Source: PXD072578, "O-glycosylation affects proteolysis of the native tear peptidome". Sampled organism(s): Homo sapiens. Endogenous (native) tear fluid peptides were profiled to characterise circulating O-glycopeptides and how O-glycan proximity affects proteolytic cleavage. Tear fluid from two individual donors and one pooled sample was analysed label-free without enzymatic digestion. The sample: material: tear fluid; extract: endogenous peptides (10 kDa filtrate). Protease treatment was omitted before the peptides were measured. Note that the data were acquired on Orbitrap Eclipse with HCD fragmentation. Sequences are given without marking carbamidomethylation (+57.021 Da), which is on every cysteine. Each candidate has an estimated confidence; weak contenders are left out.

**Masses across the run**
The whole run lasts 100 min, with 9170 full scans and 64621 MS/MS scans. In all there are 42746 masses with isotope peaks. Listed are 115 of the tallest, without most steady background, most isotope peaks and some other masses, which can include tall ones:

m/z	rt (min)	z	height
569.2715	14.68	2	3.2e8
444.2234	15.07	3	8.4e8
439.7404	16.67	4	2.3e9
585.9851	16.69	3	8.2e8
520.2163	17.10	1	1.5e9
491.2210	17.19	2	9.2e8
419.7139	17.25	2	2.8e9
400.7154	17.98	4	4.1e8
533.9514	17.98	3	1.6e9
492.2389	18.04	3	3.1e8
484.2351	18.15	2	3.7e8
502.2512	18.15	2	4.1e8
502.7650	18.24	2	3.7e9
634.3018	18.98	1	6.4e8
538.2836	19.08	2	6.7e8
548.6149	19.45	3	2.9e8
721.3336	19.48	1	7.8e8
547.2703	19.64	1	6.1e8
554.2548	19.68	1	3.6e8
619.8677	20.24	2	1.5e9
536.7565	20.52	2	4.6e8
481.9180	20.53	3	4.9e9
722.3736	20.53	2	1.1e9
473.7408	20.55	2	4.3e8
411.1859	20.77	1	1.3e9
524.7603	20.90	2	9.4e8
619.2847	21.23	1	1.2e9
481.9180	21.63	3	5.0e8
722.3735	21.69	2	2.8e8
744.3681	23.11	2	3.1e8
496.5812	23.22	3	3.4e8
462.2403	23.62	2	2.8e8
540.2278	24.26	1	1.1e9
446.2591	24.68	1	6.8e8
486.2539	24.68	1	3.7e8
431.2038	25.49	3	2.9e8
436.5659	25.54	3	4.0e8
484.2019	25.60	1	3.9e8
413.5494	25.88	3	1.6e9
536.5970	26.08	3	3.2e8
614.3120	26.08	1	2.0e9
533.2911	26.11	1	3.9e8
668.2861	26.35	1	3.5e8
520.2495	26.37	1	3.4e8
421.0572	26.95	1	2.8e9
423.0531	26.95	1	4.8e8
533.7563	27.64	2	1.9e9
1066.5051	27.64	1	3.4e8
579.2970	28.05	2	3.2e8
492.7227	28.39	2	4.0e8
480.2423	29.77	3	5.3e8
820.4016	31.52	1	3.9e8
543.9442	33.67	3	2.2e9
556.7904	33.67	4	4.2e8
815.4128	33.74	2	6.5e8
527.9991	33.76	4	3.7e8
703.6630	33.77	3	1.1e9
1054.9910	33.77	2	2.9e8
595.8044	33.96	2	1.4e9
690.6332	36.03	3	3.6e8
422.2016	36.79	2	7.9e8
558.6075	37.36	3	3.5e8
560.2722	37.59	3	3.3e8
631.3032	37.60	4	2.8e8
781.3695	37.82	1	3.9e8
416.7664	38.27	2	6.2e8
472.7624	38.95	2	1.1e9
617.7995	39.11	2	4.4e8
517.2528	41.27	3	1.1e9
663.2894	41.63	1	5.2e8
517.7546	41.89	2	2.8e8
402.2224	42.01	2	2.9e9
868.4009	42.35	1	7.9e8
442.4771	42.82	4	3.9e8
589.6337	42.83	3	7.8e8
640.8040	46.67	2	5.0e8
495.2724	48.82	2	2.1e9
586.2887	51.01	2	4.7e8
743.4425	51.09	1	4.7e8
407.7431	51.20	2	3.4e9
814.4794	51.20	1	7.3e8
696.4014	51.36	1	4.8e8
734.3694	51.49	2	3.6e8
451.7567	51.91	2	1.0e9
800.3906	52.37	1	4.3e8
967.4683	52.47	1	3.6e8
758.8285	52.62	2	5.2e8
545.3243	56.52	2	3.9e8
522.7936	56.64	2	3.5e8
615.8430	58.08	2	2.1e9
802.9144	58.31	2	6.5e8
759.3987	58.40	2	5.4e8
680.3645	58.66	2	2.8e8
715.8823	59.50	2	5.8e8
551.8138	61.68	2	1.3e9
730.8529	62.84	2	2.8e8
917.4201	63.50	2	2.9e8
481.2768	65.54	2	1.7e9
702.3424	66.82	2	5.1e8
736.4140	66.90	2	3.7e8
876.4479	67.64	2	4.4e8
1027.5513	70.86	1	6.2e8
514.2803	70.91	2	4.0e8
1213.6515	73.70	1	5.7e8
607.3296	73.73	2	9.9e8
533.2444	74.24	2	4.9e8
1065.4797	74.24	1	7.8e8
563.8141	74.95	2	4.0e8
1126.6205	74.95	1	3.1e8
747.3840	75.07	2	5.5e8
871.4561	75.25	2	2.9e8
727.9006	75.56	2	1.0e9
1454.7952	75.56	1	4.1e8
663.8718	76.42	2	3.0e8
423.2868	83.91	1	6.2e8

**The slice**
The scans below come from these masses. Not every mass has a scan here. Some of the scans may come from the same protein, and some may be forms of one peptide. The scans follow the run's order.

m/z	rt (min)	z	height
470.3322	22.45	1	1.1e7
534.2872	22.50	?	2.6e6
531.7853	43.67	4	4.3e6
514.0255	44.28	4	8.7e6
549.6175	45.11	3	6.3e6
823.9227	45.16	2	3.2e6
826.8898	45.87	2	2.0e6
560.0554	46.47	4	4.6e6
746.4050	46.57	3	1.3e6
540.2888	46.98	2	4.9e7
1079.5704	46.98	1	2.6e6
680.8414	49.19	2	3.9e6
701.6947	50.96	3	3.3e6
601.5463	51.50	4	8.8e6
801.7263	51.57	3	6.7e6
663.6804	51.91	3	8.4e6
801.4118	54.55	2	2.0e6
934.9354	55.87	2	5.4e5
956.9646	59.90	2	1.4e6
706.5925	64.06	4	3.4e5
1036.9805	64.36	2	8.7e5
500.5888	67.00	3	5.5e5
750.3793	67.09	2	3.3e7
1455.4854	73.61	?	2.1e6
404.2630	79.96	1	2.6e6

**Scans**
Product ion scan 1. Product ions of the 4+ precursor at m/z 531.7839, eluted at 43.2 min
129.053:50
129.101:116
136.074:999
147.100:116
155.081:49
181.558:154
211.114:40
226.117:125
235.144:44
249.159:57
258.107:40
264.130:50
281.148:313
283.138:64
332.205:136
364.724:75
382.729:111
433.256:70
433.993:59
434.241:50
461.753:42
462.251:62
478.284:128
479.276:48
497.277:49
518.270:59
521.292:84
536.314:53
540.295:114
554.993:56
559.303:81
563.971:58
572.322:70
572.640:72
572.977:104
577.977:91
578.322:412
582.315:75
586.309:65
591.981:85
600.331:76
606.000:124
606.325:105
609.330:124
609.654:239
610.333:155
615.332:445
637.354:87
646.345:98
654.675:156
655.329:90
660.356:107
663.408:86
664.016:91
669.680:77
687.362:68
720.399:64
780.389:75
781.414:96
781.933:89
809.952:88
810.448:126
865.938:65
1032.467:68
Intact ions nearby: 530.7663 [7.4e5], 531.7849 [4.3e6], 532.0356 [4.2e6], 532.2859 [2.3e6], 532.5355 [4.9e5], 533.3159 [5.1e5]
Peak labels: y2 +YV (281.148), b4 (478.284), b6 +GK (663.408), b6^2 (332.205), b7^2 +T (382.729), b8^2 +T (433.256), b13^2 (781.414), b13^3 (521.292), b14^2 +G (809.952), b14^3 (540.295), b15^3 +P (572.640), b16^3 +Q (615.332), b17^3 +Y (669.680), internal GPQ (283.138), immonium Y (136.074), b15^3 iso1 (572.977), b14^2 iso1 (810.448)
Top candidate: ARLHGKTTYEKYLGPQYV
How sure: confident, 99%
From: Lactotransferrin (LTF, P02788)

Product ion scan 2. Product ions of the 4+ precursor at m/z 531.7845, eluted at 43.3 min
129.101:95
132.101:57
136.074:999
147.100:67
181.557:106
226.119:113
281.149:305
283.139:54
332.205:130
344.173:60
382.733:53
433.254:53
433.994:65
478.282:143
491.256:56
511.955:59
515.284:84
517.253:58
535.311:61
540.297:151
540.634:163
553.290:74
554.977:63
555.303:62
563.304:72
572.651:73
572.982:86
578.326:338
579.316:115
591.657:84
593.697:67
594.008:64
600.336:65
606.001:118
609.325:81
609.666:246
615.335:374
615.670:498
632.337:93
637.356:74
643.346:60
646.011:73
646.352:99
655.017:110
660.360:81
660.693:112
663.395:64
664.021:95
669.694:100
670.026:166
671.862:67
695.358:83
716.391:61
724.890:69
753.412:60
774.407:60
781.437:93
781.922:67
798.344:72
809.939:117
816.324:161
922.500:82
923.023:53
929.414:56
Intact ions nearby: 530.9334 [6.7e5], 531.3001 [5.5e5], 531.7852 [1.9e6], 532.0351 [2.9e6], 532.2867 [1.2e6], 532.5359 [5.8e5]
The same precursor as scan 1 and at about the same time. The peaks in common include scan 1's b7^2, b8^2, b14^2, b14^3, b15^3, b16^3, b17^3 and y2.
Peak labels: y2 +YV (281.149), b4 (478.282), b5 +G (535.311), b6 +K (663.395), b6^2 (332.205), b7^2 +T (382.733), b8^2 +T (433.254), b10^2 +YE (579.316), b11^2 +K (643.346), b12^2 +Y (724.890), b13^2 +L (781.437), b14^2 +G (809.939), b14^3 (540.297), b15^3 +P (572.651), b16^2 +Q (922.500), b16^3 (615.335), b17^3 +Y (669.694), internal GPQ (283.139), immonium Y (136.074), b14^3 iso1 (540.634), b15^3 iso1 (572.982), b16^3 iso1 (615.670), b17^3 iso1 (670.026)
Top candidate: ARLHGKTTYEKYLGPQYV
How sure: confident, 99%
From: Lactotransferrin (LTF, P02788)

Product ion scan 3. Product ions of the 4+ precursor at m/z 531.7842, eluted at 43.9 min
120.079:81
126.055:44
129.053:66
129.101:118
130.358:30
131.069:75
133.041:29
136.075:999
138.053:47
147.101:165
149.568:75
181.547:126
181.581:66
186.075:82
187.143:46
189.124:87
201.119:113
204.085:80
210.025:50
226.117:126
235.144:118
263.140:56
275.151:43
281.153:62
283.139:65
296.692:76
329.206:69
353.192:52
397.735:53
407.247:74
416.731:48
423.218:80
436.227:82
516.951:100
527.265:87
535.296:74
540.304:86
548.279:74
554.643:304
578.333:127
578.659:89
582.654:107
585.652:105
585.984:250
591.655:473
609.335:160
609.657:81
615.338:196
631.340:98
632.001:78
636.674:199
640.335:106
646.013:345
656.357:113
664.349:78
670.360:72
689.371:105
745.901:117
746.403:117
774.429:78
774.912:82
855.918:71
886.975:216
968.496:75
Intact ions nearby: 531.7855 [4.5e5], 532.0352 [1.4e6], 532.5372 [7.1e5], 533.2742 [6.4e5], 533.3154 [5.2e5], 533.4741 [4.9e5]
Peak labels: y2 +VA (189.124), b3 +RLH (407.247), b5^2 +GK (296.692), b7^2 +TT (397.735), b11^2 (689.371), b12^2 +L (745.901), b13^2 +G (774.429), b15^2 +PQ (886.975), b15^3 (591.655), b16^2 +Y (968.496), b16^3 (646.013), internal GPQ (283.139), immonium Y (136.075), b12^2 iso1 (746.403)
Top candidate: RLHGKTTYEKYLGPQYVA
How sure: fairly confident, 90%
From: Lactotransferrin (LTF, P02788)

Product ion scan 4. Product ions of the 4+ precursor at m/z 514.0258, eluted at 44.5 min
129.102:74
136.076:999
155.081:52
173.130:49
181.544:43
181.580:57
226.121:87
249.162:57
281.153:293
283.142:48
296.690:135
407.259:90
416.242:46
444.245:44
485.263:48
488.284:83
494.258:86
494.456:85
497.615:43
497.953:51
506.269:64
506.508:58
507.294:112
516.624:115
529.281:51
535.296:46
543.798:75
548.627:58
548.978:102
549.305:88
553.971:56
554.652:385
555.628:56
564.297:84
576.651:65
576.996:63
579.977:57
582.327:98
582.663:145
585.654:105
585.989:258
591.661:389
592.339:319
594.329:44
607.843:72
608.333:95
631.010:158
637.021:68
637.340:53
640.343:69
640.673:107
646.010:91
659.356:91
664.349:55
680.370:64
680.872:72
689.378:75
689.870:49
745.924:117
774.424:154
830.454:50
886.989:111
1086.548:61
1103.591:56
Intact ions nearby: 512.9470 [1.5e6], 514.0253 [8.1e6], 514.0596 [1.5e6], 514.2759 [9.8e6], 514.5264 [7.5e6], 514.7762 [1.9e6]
Against scan 1, this peptide measures about 71.03 Da lighter. Shared peaks include that scan's y2. Shifted by that mass, divided by the ion's charge: scan 1's b4 to 407.259 (b3 here), b6^2 to 296.690 (b5^2 here), b13^3 to 497.615 (b12^3 here), b14^2 to 774.424 (b13^2 here), b14^3 to 516.624 (b13^3 here).
Peak labels: y2 +YV (281.153), y4 +PQ (506.269), b3 +RLH (407.259), b5^2 +GK (296.690), b9^2 (543.798), b10^2 +K (607.843), b11^2 +Y (689.378), b12^2 +L (745.924), b12^3 (497.615), b13^2 +G (774.424), b13^3 (516.624), b14^3 +P (548.978), b15^2 +Q (886.989), b15^3 (591.661), b16^3 +Y (646.010), y6-NH3 (659.356), b11-H2O^2 (680.370), b11-NH3^2 (680.872), internal PQ (226.121), internal GPQ (283.142), immonium Y (136.076), b12^3 iso1 (497.953)
Top candidate: RLHGKTTYEKYLGPQYV
How sure: confident, 99%
From: Lactotransferrin (LTF, P02788)

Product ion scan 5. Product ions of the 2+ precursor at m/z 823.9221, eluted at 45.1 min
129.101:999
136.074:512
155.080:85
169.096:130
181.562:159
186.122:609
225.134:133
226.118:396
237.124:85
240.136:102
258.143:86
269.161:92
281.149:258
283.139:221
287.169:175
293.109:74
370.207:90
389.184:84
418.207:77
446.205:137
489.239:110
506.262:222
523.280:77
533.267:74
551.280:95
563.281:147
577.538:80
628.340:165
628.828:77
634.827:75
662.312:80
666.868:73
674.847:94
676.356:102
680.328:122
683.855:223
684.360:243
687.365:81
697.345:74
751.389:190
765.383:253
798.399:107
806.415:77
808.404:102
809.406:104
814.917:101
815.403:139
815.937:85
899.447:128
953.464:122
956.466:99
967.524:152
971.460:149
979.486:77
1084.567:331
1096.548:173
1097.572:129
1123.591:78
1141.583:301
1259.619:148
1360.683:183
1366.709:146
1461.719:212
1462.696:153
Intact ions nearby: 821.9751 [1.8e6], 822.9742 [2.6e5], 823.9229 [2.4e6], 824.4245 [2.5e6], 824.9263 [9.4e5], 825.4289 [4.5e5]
Against scan 4, the neutral mass is about 406.24 Da lighter. Shared peaks include that scan's y2 and y4. Shifted by that mass, divided by the ion's charge: that scan's b15^2 to 683.855 (b12^2 here).
Peak labels: y2 +YV (281.149), y4 +PQ (506.262), y5 +G (563.281), y6 +L (676.356), y8 +KY (967.524), y9 +E (1096.548), y10 +Y (1259.619), y11 +T (1360.683), y12 +T (1461.719), b2 +GK (186.122), b3 +T (287.169), b5 +TY (551.280), b6 +E (680.328), b7 +K (808.404), b9 +YL (1084.567), b10 +G (1141.583), b12 +PQ (1366.709), b12^2 (683.855), b13^2 +Y (765.383), y4-NH3 (489.239), b2-NH3 (169.096), b3-H2O (269.161), b4-H2O (370.207), b5-H2O (533.267), b6-H2O (662.312), b8-H2O (953.464), b10-H2O (1123.591), b12-H2O^2 (674.847), precursor-H2O^2 (814.917), precursor-NH3^2 (815.403), internal GP (155.080), internal PQ (226.118), internal EK (258.143), internal GPQ (283.139), internal GPQY (446.205), immonium Y (136.074), b12^2 iso1 (684.360), b7 iso1 (809.406)
Top candidate: GKTTYEKYLGPQYV
How sure: confident, 99%
From: Lactotransferrin (LTF, P02788)

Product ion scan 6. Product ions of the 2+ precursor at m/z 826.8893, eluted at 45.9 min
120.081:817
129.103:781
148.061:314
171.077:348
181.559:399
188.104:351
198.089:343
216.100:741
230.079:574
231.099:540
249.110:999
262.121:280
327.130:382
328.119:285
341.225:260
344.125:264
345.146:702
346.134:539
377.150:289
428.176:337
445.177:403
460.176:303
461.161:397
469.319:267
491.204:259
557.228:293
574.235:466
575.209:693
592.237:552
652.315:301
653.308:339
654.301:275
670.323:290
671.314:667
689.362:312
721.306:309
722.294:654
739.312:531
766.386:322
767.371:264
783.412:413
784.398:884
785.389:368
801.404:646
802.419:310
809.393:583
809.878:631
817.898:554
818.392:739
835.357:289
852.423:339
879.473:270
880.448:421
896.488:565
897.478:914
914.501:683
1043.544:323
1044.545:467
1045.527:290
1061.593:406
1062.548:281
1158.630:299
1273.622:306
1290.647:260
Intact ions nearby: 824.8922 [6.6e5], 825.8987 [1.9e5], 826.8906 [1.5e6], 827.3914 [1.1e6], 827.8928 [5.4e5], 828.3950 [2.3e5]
Peak labels: y1 +E (148.061), y2 +T (249.110), y5 +NDN (592.237), b2 +QS (216.100), b3 +E (345.146), b7 (801.404), b8 +L (914.501), b11 +FND (1290.647), y2-H2O (231.099), y3-NH3 (346.134), y4-H2O (460.176), y4-NH3 (461.161), y5-NH3 (575.209), y7-NH3 (835.357), b2-H2O (198.089), b3-H2O (327.130), b3-NH3 (328.119), b4-H2O (428.176), b6-H2O (670.323), b6-NH3 (671.314), b7-H2O (783.412), b7-NH3 (784.398), b8-H2O (896.488), b8-NH3 (897.478), b9-H2O (1043.544), b9-NH3 (1044.545), b11-NH3 (1273.622), a2 (188.104), precursor-H2O^2 (817.898), precursor-NH3^2 (818.392), internal ND (230.079), internal FN (262.121), internal NDN (344.125), internal FND (377.150), internal KNLL (469.319), immonium F (120.081)
Top candidate: QSETKNLLFNDNTE
How sure: confident, 99%
From: Lactotransferrin (LTF, P02788)

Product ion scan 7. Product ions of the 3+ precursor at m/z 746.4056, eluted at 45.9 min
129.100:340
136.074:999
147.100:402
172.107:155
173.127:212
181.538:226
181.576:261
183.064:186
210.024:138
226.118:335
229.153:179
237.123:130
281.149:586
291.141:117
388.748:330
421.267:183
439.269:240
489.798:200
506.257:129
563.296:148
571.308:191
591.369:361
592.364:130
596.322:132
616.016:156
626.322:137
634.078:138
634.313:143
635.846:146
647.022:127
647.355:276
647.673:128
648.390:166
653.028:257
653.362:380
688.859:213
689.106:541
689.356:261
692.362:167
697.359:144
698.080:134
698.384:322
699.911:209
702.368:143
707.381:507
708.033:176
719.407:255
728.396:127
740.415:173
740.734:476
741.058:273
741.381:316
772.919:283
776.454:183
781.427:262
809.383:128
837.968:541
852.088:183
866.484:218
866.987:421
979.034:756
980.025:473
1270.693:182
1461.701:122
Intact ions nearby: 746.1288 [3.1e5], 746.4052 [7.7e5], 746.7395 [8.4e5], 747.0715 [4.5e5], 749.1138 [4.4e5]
Relative to scan 2, this peptide measures about 113.09 Da heavier. The peaks in common include scan 2's y2. Shifted by that mass, divided by the ion's charge: scan 2's b4 to 591.369 (b5 here), b5 to 648.390 (b6 here), b6^2 to 388.748 (b7^2 here), b7^2 to 439.269 (b8^2 here), b8^2 to 489.798 (b9^2 here).
Peak labels: y2 +YV (281.149), y4 +PQ (506.257), y12 (1461.701), b5 (591.369), b6 +G (648.390), b7^2 +K (388.748), b8^2 +T (439.269), b9^2 +T (489.798), b11 +YE (1270.693), b11^2 (635.846), b13^2 +KY (781.427), b14^2 +L (837.968), b15^2 +G (866.484), b17^2 +PQ (979.034), b13-NH3^2 (772.919), precursor-H2O^3 (740.415), precursor-NH3^3 (740.734), immonium Y (136.074), b15^2 iso1 (866.987)
Top candidate: LARLHGKTTYEKYLGPQYV
How sure: confident, 99%
From: Lactotransferrin (LTF, P02788)

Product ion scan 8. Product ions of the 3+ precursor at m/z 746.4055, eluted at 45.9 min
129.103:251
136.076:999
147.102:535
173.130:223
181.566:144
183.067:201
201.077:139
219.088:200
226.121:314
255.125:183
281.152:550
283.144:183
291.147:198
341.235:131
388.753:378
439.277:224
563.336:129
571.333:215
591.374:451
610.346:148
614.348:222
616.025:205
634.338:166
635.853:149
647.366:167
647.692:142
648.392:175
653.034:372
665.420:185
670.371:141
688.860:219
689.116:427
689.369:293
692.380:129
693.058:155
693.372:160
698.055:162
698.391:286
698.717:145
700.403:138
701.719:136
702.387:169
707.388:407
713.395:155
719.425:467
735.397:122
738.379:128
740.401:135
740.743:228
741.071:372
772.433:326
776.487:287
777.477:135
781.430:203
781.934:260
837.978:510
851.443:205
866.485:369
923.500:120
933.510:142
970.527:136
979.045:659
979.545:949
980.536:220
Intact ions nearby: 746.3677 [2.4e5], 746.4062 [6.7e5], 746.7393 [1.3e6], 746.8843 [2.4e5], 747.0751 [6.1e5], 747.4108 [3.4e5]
The same precursor as scan 7 and at about the same time. Shared peaks include that scan's b7^2, b8^2, b11^2, b13^2, b14^2, b15^2, b17^2 and y2.
Peak labels: y2 +YV (281.152), b3 +LAR (341.235), b5 +LH (591.374), b6 +G (648.392), b7 +K (776.487), b7^2 (388.753), b8^2 +T (439.277), b10^2 +TY (571.333), b11^2 +E (635.853), b13^2 +KY (781.430), b14^2 +L (837.978), b15^2 +G (866.485), b17^2 +PQ (979.045), b13-H2O^2 (772.433), b17-NH3^2 (970.527), precursor-H2O^3 (740.401), precursor-NH3^3 (740.743), internal GPQ (283.144), immonium Y (136.076), precursor-NH3^3 iso1 (741.071), b13^2 iso1 (781.934), b17^2 iso1 (979.545)
Top candidate: LARLHGKTTYEKYLGPQYV
How sure: confident, 99%
From: Lactotransferrin (LTF, P02788)

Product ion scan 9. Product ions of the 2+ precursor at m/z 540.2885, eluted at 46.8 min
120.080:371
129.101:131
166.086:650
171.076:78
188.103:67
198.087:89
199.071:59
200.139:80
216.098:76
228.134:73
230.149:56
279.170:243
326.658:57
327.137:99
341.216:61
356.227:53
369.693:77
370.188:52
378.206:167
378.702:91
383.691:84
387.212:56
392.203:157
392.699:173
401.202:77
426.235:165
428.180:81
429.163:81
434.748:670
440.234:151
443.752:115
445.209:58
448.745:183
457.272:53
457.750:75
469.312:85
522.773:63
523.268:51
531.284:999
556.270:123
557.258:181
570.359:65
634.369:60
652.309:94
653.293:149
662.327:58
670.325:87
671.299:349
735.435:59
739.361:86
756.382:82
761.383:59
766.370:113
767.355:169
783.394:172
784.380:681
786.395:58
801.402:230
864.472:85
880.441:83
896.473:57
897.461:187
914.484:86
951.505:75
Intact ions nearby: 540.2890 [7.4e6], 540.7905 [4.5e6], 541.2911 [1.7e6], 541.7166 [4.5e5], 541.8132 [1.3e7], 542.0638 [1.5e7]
Relative to scan 6, this peptide measures about 573.20 Da lighter. The peaks in common include scan 6's b2, b7 and b8.
Peak labels: y1 +F (166.086), y2 +L (279.170), y6 (735.435), y7 +E (864.472), y8 +S (951.505), b2 +QS (216.098), b7 (801.402), b7^2 (401.202), b8 +L (914.484), b8^2 (457.750), b2-H2O (198.087), b2-NH3 (199.071), b4-H2O (428.180), b4-NH3 (429.163), b5-H2O (556.270), b5-NH3 (557.258), b6-H2O (670.325), b6-NH3 (671.299), b7-H2O (783.394), b7-NH3 (784.380), b7-H2O^2 (392.203), b7-NH3^2 (392.699), b8-H2O (896.473), b8-NH3 (897.461), b8-H2O^2 (448.745), a2 (188.103), precursor-H2O^2 (531.284), internal NL-CO (200.139), internal NL (228.134), internal TK (230.149), internal NLL (341.216), internal KNL (356.227), internal TKNL (457.272), internal KNLL (469.312), immonium F (120.080)
Top candidate: QSETKNLLF
How sure: confident, 99%
From: Lactotransferrin (LTF, P02788)

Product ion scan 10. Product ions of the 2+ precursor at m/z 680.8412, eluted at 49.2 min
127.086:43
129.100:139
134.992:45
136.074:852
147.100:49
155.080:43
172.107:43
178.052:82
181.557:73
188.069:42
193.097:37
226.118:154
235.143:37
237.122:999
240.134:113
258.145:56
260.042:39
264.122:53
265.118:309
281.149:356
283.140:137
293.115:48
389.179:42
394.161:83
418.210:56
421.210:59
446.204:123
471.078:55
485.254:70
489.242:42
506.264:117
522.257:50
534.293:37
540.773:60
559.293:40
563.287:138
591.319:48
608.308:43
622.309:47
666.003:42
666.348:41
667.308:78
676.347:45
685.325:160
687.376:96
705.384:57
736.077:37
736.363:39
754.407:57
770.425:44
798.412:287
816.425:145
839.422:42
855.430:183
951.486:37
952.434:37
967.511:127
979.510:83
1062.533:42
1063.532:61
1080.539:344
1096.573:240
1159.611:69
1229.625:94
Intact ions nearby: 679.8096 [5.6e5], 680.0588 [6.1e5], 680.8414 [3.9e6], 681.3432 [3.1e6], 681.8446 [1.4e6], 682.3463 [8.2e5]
Relative to scan 5, this peptide measures about 286.16 Da lighter. The peaks in common include that scan's y2, y4, y5, y8 and y9. Moved by the same mass: that scan's b5 to 265.118 (b2 here), b6 to 394.161 (b3 here), b9 to 798.412 (b6 here), b10 to 855.430 (b7 here), b12 to 1080.539 (b9 here).
Peak labels: y2 +YV (281.149), y4 +PQ (506.264), y5 +G (563.287), y7 +YL (839.422), y8 +K (967.511), y9 +E (1096.573), b2 +TY (265.118), b3 +E (394.161), b4 +K (522.257), b5 +Y (685.325), b6 +L (798.412), b7 +G (855.430), b9 +PQ (1080.539), b9^2 (540.773), b10^2 +Y (622.309), y4-NH3 (489.242), b5-H2O (667.308), b9-H2O (1062.533), a2 (237.122), internal GP-CO (127.086), internal GP (155.080), internal PQ (226.118), internal EK-H2O (240.134), internal EK (258.145), internal GPQ (283.140), internal YE (293.115), internal YEK (421.210), internal GPQY (446.204), internal EKYL (534.293), immonium Y (136.074)
Top candidate: TYEKYLGPQYV
How sure: confident, 99%
From: Lactotransferrin (LTF, P02788)

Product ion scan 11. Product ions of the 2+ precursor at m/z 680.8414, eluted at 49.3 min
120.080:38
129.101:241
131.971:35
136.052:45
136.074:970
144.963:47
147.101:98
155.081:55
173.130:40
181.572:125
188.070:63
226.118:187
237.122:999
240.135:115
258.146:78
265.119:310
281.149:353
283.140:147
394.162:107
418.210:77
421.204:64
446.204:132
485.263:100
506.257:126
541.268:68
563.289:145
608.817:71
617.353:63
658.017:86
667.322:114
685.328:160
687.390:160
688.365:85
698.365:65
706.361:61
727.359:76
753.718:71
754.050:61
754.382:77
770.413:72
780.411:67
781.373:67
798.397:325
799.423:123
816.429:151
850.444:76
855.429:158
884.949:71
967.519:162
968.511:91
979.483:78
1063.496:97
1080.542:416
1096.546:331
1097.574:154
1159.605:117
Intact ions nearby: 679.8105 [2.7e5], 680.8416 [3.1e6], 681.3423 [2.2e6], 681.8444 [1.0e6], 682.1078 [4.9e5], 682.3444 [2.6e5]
The same precursor as scan 10 and at about the same time. The peaks in common include that scan's b5, b6, b7, b9, y2, y4, y5 and y8.
Peak labels: y2 +YV (281.149), y4 +PQ (506.257), y5 +G (563.289), y8 +KYL (967.519), y9 +E (1096.546), b2 +TY (265.119), b3 +E (394.162), b5 +KY (685.328), b6 +L (798.397), b7 +G (855.429), b9 +PQ (1080.542), b5-H2O (667.322), b6-NH3 (781.373), b9-NH3 (1063.496), a2 (237.122), a6 (770.413), internal GP (155.081), internal PQ (226.118), internal EK-H2O (240.135), internal EK (258.146), internal GPQ (283.140), internal GPQY (446.204), immonium Y (136.074)
Top candidate: TYEKYLGPQYV
How sure: confident, 99%
From: Lactotransferrin (LTF, P02788)

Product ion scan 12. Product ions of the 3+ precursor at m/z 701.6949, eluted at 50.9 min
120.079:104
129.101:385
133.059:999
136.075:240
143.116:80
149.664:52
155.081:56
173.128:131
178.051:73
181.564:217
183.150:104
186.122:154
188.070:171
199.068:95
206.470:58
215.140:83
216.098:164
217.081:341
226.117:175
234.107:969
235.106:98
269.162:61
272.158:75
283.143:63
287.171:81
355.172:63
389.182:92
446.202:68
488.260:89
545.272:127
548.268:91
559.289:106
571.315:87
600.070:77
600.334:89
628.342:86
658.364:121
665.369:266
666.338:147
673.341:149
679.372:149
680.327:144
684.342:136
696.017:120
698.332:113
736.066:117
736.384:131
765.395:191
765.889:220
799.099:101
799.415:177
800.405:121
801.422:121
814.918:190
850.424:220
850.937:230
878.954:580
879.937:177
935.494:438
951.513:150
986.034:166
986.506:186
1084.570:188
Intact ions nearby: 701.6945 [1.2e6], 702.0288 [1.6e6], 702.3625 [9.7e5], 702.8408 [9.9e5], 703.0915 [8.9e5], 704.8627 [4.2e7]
Against scan 5, the neutral mass is about 456.23 Da heavier. Recurring here: scan 5's b2, b3, b6, b9 and b13^2.
Peak labels: y1 +N (133.059), y2 +T (234.107), b2 +GK (186.122), b3 +T (287.171), b6 +TYE (680.327), b9 +KYL (1084.570), b13^2 (765.395), b14^2 +V (814.918), b15^2 +A (850.424), b16^2 +G (878.954), b17^2 +I (935.494), b18^2 +T (986.034), y2-H2O (216.098), y2-NH3 (217.081), b3-H2O (269.162), precursor-NH3^3 (696.017), internal GP (155.081), internal IT (215.140), internal PQ (226.117), internal GIT (272.158), internal PQY (389.182), internal GPQY (446.202), internal PQYVA (559.289), immonium Y (136.075)
Top candidate: GKTTYEKYLGPQYVAGITN
How sure: confident, 99%
From: Lactotransferrin (LTF, P02788)

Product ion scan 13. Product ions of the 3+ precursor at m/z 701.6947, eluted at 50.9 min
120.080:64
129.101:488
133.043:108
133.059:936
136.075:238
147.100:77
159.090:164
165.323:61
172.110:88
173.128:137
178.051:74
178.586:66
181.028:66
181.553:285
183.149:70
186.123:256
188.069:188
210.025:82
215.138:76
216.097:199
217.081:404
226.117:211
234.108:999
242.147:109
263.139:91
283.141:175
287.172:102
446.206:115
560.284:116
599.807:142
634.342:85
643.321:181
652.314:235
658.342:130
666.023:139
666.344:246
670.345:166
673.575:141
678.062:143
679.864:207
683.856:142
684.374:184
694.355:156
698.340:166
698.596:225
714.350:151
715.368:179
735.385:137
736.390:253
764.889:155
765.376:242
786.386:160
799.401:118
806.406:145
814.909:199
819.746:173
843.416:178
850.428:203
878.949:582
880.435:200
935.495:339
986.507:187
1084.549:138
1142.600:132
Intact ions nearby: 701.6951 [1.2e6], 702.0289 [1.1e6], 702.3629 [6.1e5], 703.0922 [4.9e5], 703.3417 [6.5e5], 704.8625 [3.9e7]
The same precursor as scan 12 and at about the same time. Shared peaks include scan 12's b3, b9, b14^2, b15^2, b16^2, b17^2, y1 and y2.
Peak labels: y1 +N (133.059), y2 +T (234.108), b2 +GK (186.123), b3 +T (287.172), b9 (1084.549), b12^2 +GPQ (683.856), b13^2 +Y (765.376), b14^2 +V (814.909), b15^2 +A (850.428), b16^2 +G (878.949), b17^2 +I (935.495), y2-H2O (216.097), y2-NH3 (217.081), b14-NH3^2 (806.406), internal IT (215.138), internal PQ (226.117), internal AGI (242.147), internal YV (263.139), internal GPQ (283.141), immonium Y (136.075)
Top candidate: GKTTYEKYLGPQYVAGITN
How sure: confident, 99%
From: Lactotransferrin (LTF, P02788)

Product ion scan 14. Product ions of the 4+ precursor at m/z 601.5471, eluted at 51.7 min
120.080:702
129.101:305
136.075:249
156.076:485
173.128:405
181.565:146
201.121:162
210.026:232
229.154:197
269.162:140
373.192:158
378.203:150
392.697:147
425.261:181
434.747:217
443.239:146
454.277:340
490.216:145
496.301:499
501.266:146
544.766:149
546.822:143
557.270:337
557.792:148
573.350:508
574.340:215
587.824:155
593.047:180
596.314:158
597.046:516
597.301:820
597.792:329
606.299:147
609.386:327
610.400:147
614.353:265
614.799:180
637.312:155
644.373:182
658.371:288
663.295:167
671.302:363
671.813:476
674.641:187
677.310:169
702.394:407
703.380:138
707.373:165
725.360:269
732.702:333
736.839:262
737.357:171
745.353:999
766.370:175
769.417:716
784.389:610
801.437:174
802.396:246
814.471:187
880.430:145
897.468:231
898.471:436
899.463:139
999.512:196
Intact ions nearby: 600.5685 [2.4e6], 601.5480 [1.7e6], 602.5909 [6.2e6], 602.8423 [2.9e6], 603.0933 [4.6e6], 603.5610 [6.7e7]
Peak labels: y1 +H (156.076), y2 +L (269.162), y3 +R (425.261), y4 +A (496.301), y5 +L (609.386), y6 +C (769.417), y7 +E (898.471), y8 +T (999.512), y9^2 +N (557.270), y10^2 +D (614.799), y11^2 +N (671.813), y12^2 +F (745.353), y11-NH3^2 (663.295), y12-NH3^2 (736.839), b6-NH3 (671.302), b7-NH3 (784.389), b7-NH3^2 (392.697), b8-NH3 (897.468), b11-NH3^2 (637.312), precursor-H2O^4 (597.046), precursor-NH3^4 (597.301), internal CLAR (501.266), immonium F (120.080)
Top candidate: QSETKNLLFNDNTECLARLH
How sure: confident, 99%
From: Lactotransferrin (LTF, P02788)

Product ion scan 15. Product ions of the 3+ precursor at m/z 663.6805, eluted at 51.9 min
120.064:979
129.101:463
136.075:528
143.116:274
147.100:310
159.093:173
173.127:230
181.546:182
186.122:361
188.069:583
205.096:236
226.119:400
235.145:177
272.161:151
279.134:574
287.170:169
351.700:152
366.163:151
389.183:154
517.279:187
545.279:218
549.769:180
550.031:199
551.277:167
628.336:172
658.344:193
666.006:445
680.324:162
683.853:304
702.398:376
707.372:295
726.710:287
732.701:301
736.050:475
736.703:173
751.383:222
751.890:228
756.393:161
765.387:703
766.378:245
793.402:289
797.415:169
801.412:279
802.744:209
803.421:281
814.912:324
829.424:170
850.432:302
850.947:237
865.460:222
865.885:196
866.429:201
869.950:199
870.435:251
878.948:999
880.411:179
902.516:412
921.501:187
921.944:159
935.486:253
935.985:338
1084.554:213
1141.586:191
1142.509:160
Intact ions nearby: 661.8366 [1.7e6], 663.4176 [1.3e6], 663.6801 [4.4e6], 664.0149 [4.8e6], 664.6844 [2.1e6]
Compared with scan 13, this peptide measures about 114.04 Da lighter. Shared peaks include that scan's b3, b9, b12^2, b13^2, b14^2, b15^2, b16^2 and b17^2. Moved by the same mass: that scan's y2 to 120.064 (y1 here).
Peak labels: y1 +T (120.064), y14^2 (801.412), b2 +GK (186.122), b3 +T (287.170), b5 +TY (551.277), b6 +E (680.324), b9 +KYL (1084.554), b10 +G (1141.586), b12^2 +PQ (683.853), b13^2 +Y (765.387), b14^2 +V (814.912), b15^2 +A (850.432), b16^2 +G (878.948), b17^2 +I (935.486), y3-H2O (272.161), b16-H2O^2 (869.950), b16-NH3^2 (870.435), internal TTY (366.163), internal PQY (389.183), immonium Y (136.075), b17^2 iso1 (935.985)
Top candidate: GKTTYEKYLGPQYVAGIT
How sure: confident, 99%
From: Lactotransferrin (LTF, P02788)

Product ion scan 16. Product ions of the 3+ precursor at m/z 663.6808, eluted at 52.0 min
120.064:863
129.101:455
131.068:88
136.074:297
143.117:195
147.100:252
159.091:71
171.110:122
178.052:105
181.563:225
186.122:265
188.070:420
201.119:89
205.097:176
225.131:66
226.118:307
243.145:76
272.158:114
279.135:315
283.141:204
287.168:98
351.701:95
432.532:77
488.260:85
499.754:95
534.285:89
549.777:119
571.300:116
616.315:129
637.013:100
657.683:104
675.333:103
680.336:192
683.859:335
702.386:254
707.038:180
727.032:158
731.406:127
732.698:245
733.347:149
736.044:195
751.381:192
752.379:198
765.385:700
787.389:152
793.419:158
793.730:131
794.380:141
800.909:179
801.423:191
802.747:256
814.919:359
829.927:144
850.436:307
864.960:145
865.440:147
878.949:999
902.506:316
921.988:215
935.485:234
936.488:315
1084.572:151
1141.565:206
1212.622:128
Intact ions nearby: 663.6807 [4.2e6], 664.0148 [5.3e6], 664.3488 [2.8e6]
The same precursor as scan 15 and at about the same time. Recurring here: scan 15's b12^2, b13^2, b14^2, b15^2, b16^2, b17^2, y1 and y14^2.
Peak labels: y1 +T (120.064), y14^2 (801.423), b2 +GK (186.122), b3 +T (287.168), b6 +TYE (680.336), b9 +KYL (1084.572), b10^2 +G (571.300), b12^2 +PQ (683.859), b13^2 +Y (765.385), b14^2 +V (814.919), b15^2 +A (850.436), b16^2 +G (878.949), b17^2 +I (935.485), y3-H2O (272.158), b12-NH3^2 (675.333), precursor-H2O^3 (657.683), internal GPQ (283.141), immonium Y (136.074)
Top candidate: GKTTYEKYLGPQYVAGIT
How sure: confident, 99%
From: Lactotransferrin (LTF, P02788)

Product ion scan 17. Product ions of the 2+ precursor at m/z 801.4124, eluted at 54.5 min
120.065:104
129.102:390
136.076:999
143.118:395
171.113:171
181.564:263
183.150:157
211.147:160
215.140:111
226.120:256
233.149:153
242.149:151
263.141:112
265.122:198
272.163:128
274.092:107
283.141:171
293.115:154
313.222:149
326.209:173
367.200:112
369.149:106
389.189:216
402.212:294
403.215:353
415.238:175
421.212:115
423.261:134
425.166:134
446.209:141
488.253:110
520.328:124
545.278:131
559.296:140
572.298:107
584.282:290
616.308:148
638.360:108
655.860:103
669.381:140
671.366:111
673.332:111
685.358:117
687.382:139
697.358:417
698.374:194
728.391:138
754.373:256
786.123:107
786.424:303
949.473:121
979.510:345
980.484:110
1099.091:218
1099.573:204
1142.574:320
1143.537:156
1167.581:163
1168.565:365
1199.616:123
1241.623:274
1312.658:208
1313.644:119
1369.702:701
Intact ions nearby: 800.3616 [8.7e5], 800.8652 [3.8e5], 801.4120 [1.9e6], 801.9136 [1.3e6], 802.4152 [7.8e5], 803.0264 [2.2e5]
Compared with scan 15, this peptide measures about 387.21 Da lighter. The peaks in common include that scan's y1. Shifted by that mass: scan 15's b6 to 293.115 (b2 here), b9 to 697.358 (b5 here), b10 to 754.373 (b6 here).
Peak labels: y1 +T (120.065), y2 +I (233.149), b2 +YE (293.115), b3 +K (421.212), b4 +Y (584.282), b5 +L (697.358), b6 +G (754.373), b9 +PQY (1142.574), b10 +V (1241.623), b11 +A (1312.658), b12 +G (1369.702), y2-H2O (215.140), y3-H2O (272.163), a2 (265.122), internal AGI (242.149), internal GPQ (283.141), internal PQYV (488.253), internal PQYVAG (616.308), immonium Y (136.076)
Top candidate: YEKYLGPQYVAGIT
How sure: confident, 99%
From: Lactotransferrin (LTF, P02788)

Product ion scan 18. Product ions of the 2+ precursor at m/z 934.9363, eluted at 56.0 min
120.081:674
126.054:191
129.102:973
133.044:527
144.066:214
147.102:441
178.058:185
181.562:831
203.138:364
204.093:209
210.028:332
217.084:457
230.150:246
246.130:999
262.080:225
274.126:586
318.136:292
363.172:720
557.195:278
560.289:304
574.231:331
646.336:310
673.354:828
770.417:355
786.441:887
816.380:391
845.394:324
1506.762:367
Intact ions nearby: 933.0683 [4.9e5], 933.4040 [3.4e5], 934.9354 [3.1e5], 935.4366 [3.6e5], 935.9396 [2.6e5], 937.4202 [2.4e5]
Peak labels: y2 +LA (203.138), y3 +C (363.172), b2 +SE (217.084), b3 +T (318.136), b6 +KNL (673.354), b7 +L (786.441), immonium F (120.081), immonium C(cam) (133.044)
Top candidate: SETKNLLFNDNTECLA
How sure: fairly confident, 90%
From: Lactotransferrin (LTF, P02788)

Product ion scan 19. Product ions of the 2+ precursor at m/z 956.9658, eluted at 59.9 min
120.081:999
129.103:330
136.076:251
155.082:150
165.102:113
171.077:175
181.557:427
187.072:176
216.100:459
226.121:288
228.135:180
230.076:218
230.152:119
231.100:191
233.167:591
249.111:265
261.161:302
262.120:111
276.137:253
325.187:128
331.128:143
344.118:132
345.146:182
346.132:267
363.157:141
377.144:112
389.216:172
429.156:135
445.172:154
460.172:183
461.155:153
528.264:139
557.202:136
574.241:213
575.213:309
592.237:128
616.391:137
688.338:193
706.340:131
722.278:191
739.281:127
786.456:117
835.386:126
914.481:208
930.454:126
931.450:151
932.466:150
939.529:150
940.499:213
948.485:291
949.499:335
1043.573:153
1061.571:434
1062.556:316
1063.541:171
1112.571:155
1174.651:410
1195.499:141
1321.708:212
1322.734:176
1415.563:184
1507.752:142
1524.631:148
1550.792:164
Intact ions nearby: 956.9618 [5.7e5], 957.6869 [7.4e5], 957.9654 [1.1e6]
Against scan 6, this peptide measures about 260.15 Da heavier. The peaks in common include scan 6's y2. Shifted by that mass: that scan's b7 to 1061.571 (b9 here), b8 to 1174.651 (b10 here), b11 to 1550.792 (b13 here).
Peak labels: y2 +TE (249.111), y3 +N (363.157), y6 +FND (739.281), b2 +LF (261.161), b3 +Q (389.216), b6 +SET (706.340), b8 +KN (948.485), b9 +L (1061.571), b10 +L (1174.651), b11 +F (1321.708), b13 +ND (1550.792), y2-H2O (231.100), y3-H2O (345.146), y4-H2O (460.172), y4-NH3 (461.155), b6-H2O (688.338), b8-H2O (930.454), b8-NH3 (931.450), b9-H2O (1043.573), a2 (233.167), internal QS (216.100), internal NL (228.135), internal ND (230.076), internal TK (230.152), internal FN (262.120), internal FQ (276.137), internal DNT (331.128), internal NDNT (445.172), immonium F (120.081)
Top candidate: LFQSETKNLLFNDNTE
How sure: confident, 99%
From: Lactotransferrin (LTF, P02788)

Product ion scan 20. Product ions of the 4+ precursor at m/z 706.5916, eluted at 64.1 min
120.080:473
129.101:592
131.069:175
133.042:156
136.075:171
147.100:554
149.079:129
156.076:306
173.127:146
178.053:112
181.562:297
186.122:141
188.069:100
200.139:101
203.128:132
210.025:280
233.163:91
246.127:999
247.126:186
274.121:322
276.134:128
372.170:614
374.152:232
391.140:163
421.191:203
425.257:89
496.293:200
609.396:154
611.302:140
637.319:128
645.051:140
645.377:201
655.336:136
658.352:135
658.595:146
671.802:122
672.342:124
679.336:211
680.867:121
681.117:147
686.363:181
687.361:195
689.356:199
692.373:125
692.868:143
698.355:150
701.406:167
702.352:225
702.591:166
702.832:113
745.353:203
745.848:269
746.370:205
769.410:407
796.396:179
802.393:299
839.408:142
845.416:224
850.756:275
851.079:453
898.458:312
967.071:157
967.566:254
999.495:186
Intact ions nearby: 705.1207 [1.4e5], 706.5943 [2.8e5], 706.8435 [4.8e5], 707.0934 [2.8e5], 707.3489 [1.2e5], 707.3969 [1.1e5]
Compared with scan 14, this peptide measures about 420.18 Da heavier. The peaks in common include scan 14's y1, y3, y4, y6, y7, y8, y11^2 and y12^2.
Peak labels: y1 +H (156.076), y3 +RL (425.257), y4 +A (496.293), y6 +CL (769.410), y7 +E (898.458), y8 +T (999.495), y11^2 +NDN (671.802), y12^2 +F (745.353), y21^3 (850.756), b2 +CL (274.121), b3 +F (421.191), b10^2 (611.302), a1 (133.042), a2 (246.127), immonium F (120.080), y12^2 iso1 (745.848)
Top candidate: CLFQSETKNLLFNDNTECLARLH
How sure: confident, 99%
From: Lactotransferrin (LTF, P02788)

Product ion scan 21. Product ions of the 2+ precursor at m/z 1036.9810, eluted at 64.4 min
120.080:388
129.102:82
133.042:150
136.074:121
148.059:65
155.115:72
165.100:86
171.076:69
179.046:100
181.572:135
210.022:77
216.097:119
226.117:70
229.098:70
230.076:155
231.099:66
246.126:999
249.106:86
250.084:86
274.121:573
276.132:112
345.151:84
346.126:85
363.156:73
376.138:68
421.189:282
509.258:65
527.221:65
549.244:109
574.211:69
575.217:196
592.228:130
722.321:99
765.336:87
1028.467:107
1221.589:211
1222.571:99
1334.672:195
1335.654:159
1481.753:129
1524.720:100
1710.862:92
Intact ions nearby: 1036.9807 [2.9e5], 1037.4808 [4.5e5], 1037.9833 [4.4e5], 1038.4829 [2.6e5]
Against scan 19, this peptide measures about 160.03 Da heavier. Recurring here: scan 19's y2 and y3. Shifted by that mass: scan 19's b2 to 421.189 (b3 here), b3 to 549.244 (b4 here), b9 to 1221.589 (b10 here), b10 to 1334.672 (b11 here), b11 to 1481.753 (b12 here).
Peak labels: y1 +E (148.059), y2 +T (249.106), y3 +N (363.156), y5 +ND (592.228), y13 (1524.720), b2 +CL (274.121), b3 +F (421.189), b4 +Q (549.244), b6 +SE (765.336), b10 (1221.589), b11 +L (1334.672), b12 +F (1481.753), y2-H2O (231.099), y3-NH3 (346.126), y5-H2O (574.211), a1 (133.042), a2 (246.126), precursor-NH3^2 (1028.467), internal QS (216.097), internal ND (230.076), internal FQ (276.132), immonium F (120.080)
Top candidate: CLFQSETKNLLFNDNTE
How sure: confident, 99%
From: Lactotransferrin (LTF, P02788)

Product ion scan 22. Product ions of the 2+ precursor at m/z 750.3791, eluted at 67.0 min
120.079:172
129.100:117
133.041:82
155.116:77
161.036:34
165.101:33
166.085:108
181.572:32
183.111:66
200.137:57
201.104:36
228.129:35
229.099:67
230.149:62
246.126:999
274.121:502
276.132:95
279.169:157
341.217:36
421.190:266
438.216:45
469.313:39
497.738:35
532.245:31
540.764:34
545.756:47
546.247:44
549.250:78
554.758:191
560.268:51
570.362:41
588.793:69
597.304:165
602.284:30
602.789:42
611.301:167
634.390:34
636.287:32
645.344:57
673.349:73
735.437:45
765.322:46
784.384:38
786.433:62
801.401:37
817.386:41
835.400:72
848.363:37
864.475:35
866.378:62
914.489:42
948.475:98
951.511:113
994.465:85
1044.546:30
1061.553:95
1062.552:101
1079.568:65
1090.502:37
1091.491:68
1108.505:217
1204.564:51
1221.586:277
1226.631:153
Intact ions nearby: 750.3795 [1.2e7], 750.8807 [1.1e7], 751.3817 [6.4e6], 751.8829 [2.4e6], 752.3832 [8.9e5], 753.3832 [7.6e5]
Relative to scan 9, the neutral mass is about 420.18 Da heavier. The peaks in common include scan 9's y1, y2, y6, y7 and y8. Shifted by that mass, divided by the ion's charge: that scan's b2 to 636.287 (b5 here), b7 to 1221.586 (b10 here), b7^2 to 611.301 (b10^2 here).
Peak labels: y1 +F (166.085), y2 +L (279.169), y5 +KNL (634.390), y6 +T (735.437), y7 +E (864.475), y8 +S (951.511), y9 +Q (1079.568), y10 +F (1226.631), b2 +CL (274.121), b3 +F (421.190), b4 +Q (549.250), b5 +S (636.287), b6 +E (765.322), b7 +T (866.378), b8 +K (994.465), b8^2 (497.738), b9 +N (1108.505), b9^2 (554.758), b10 +L (1221.586), b10^2 (611.301), y9-H2O (1061.553), y9-NH3 (1062.552), b7-H2O (848.363), b9-H2O (1090.502), b9-NH3 (1091.491), b9-H2O^2 (545.756), b9-NH3^2 (546.247), b10-NH3 (1204.564), b10-H2O^2 (602.284), b10-NH3^2 (602.789), a1 (133.041), a2 (246.126), internal TK (230.149), internal FQ (276.132), internal NLL (341.217), internal KNLL (469.313), immonium F (120.079)
Top candidate: CLFQSETKNLLF
How sure: confident, 99%
From: Lactotransferrin (LTF, P02788)

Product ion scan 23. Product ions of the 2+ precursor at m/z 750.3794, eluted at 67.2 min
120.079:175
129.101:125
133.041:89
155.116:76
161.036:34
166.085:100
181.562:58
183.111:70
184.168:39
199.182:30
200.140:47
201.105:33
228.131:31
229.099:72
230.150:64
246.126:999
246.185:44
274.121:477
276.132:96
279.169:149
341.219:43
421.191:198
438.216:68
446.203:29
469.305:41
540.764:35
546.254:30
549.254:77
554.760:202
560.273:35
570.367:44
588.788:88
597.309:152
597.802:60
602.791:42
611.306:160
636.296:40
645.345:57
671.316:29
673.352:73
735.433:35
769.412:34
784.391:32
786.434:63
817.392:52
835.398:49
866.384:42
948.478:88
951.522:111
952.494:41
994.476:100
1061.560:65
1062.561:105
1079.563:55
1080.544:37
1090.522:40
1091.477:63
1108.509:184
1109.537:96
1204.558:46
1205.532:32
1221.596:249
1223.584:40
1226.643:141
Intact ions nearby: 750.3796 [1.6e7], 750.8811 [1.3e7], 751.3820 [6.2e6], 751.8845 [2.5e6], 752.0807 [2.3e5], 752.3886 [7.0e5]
Same precursor as scan 22 and at about the same time. Recurring here: that scan's b10, b10^2, y1, y2, y6, y8, y9 and y10.
Peak labels: y1 +F (166.085), y2 +L (279.169), y6 (735.433), y8 +SE (951.522), y9 +Q (1079.563), y10 +F (1226.643), b2 +CL (274.121), b3 +F (421.191), b4 +Q (549.254), b7 +SET (866.384), b8 +K (994.476), b9 +N (1108.509), b9^2 (554.760), b10 +L (1221.596), b10^2 (611.306), y9-H2O (1061.560), y9-NH3 (1062.561), b9-NH3 (1091.477), b9-NH3^2 (546.254), b10-NH3 (1204.558), b10-NH3^2 (602.791), a1 (133.041), a2 (246.126), internal TK (230.150), internal FQ (276.132), internal NLL (341.219), immonium F (120.079)
Top candidate: CLFQSETKNLLF
How sure: confident, 99%
From: Lactotransferrin (LTF, P02788)

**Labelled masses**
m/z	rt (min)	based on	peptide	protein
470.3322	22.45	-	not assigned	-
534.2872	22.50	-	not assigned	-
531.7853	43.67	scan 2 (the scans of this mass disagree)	ARLHGKTTYEKYLGPQYV	LTF
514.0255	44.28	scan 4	RLHGKTTYEKYLGPQYV	LTF
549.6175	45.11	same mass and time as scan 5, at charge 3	GKTTYEKYLGPQYV	LTF
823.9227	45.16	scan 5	GKTTYEKYLGPQYV	LTF
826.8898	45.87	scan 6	QSETKNLLFNDNTE	LTF
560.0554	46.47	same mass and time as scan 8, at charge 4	LARLHGKTTYEKYLGPQYV	LTF
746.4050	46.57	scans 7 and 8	LARLHGKTTYEKYLGPQYV	LTF
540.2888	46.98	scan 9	QSETKNLLF	LTF
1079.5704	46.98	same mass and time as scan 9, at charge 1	QSETKNLLF	LTF
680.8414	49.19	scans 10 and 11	TYEKYLGPQYV	LTF
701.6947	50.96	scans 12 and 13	GKTTYEKYLGPQYVAGITN	LTF
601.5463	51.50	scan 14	QSETKNLLFNDNTECLARLH	LTF
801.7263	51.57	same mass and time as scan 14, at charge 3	QSETKNLLFNDNTECLARLH	LTF
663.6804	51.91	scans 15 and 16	GKTTYEKYLGPQYVAGIT	LTF
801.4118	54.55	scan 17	YEKYLGPQYVAGIT	LTF
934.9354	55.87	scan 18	SETKNLLFNDNTECLA	LTF
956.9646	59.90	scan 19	LFQSETKNLLFNDNTE	LTF
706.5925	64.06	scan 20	CLFQSETKNLLFNDNTECLARLH	LTF
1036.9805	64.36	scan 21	CLFQSETKNLLFNDNTE	LTF
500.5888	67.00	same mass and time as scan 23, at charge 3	CLFQSETKNLLF	LTF
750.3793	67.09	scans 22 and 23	CLFQSETKNLLF	LTF
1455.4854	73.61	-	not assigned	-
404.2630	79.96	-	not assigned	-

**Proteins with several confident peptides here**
- Scans 1, 2, 3, 4, 5, 6, 7, 8, 9, 10, 11, 12, 13, 14, 15, 16, 17, 18, 19, 20, 21, 22 and 23: 17 peptides of Lactotransferrin (LTF, P02788). These scans cover residues 651-692 of its 710 residues.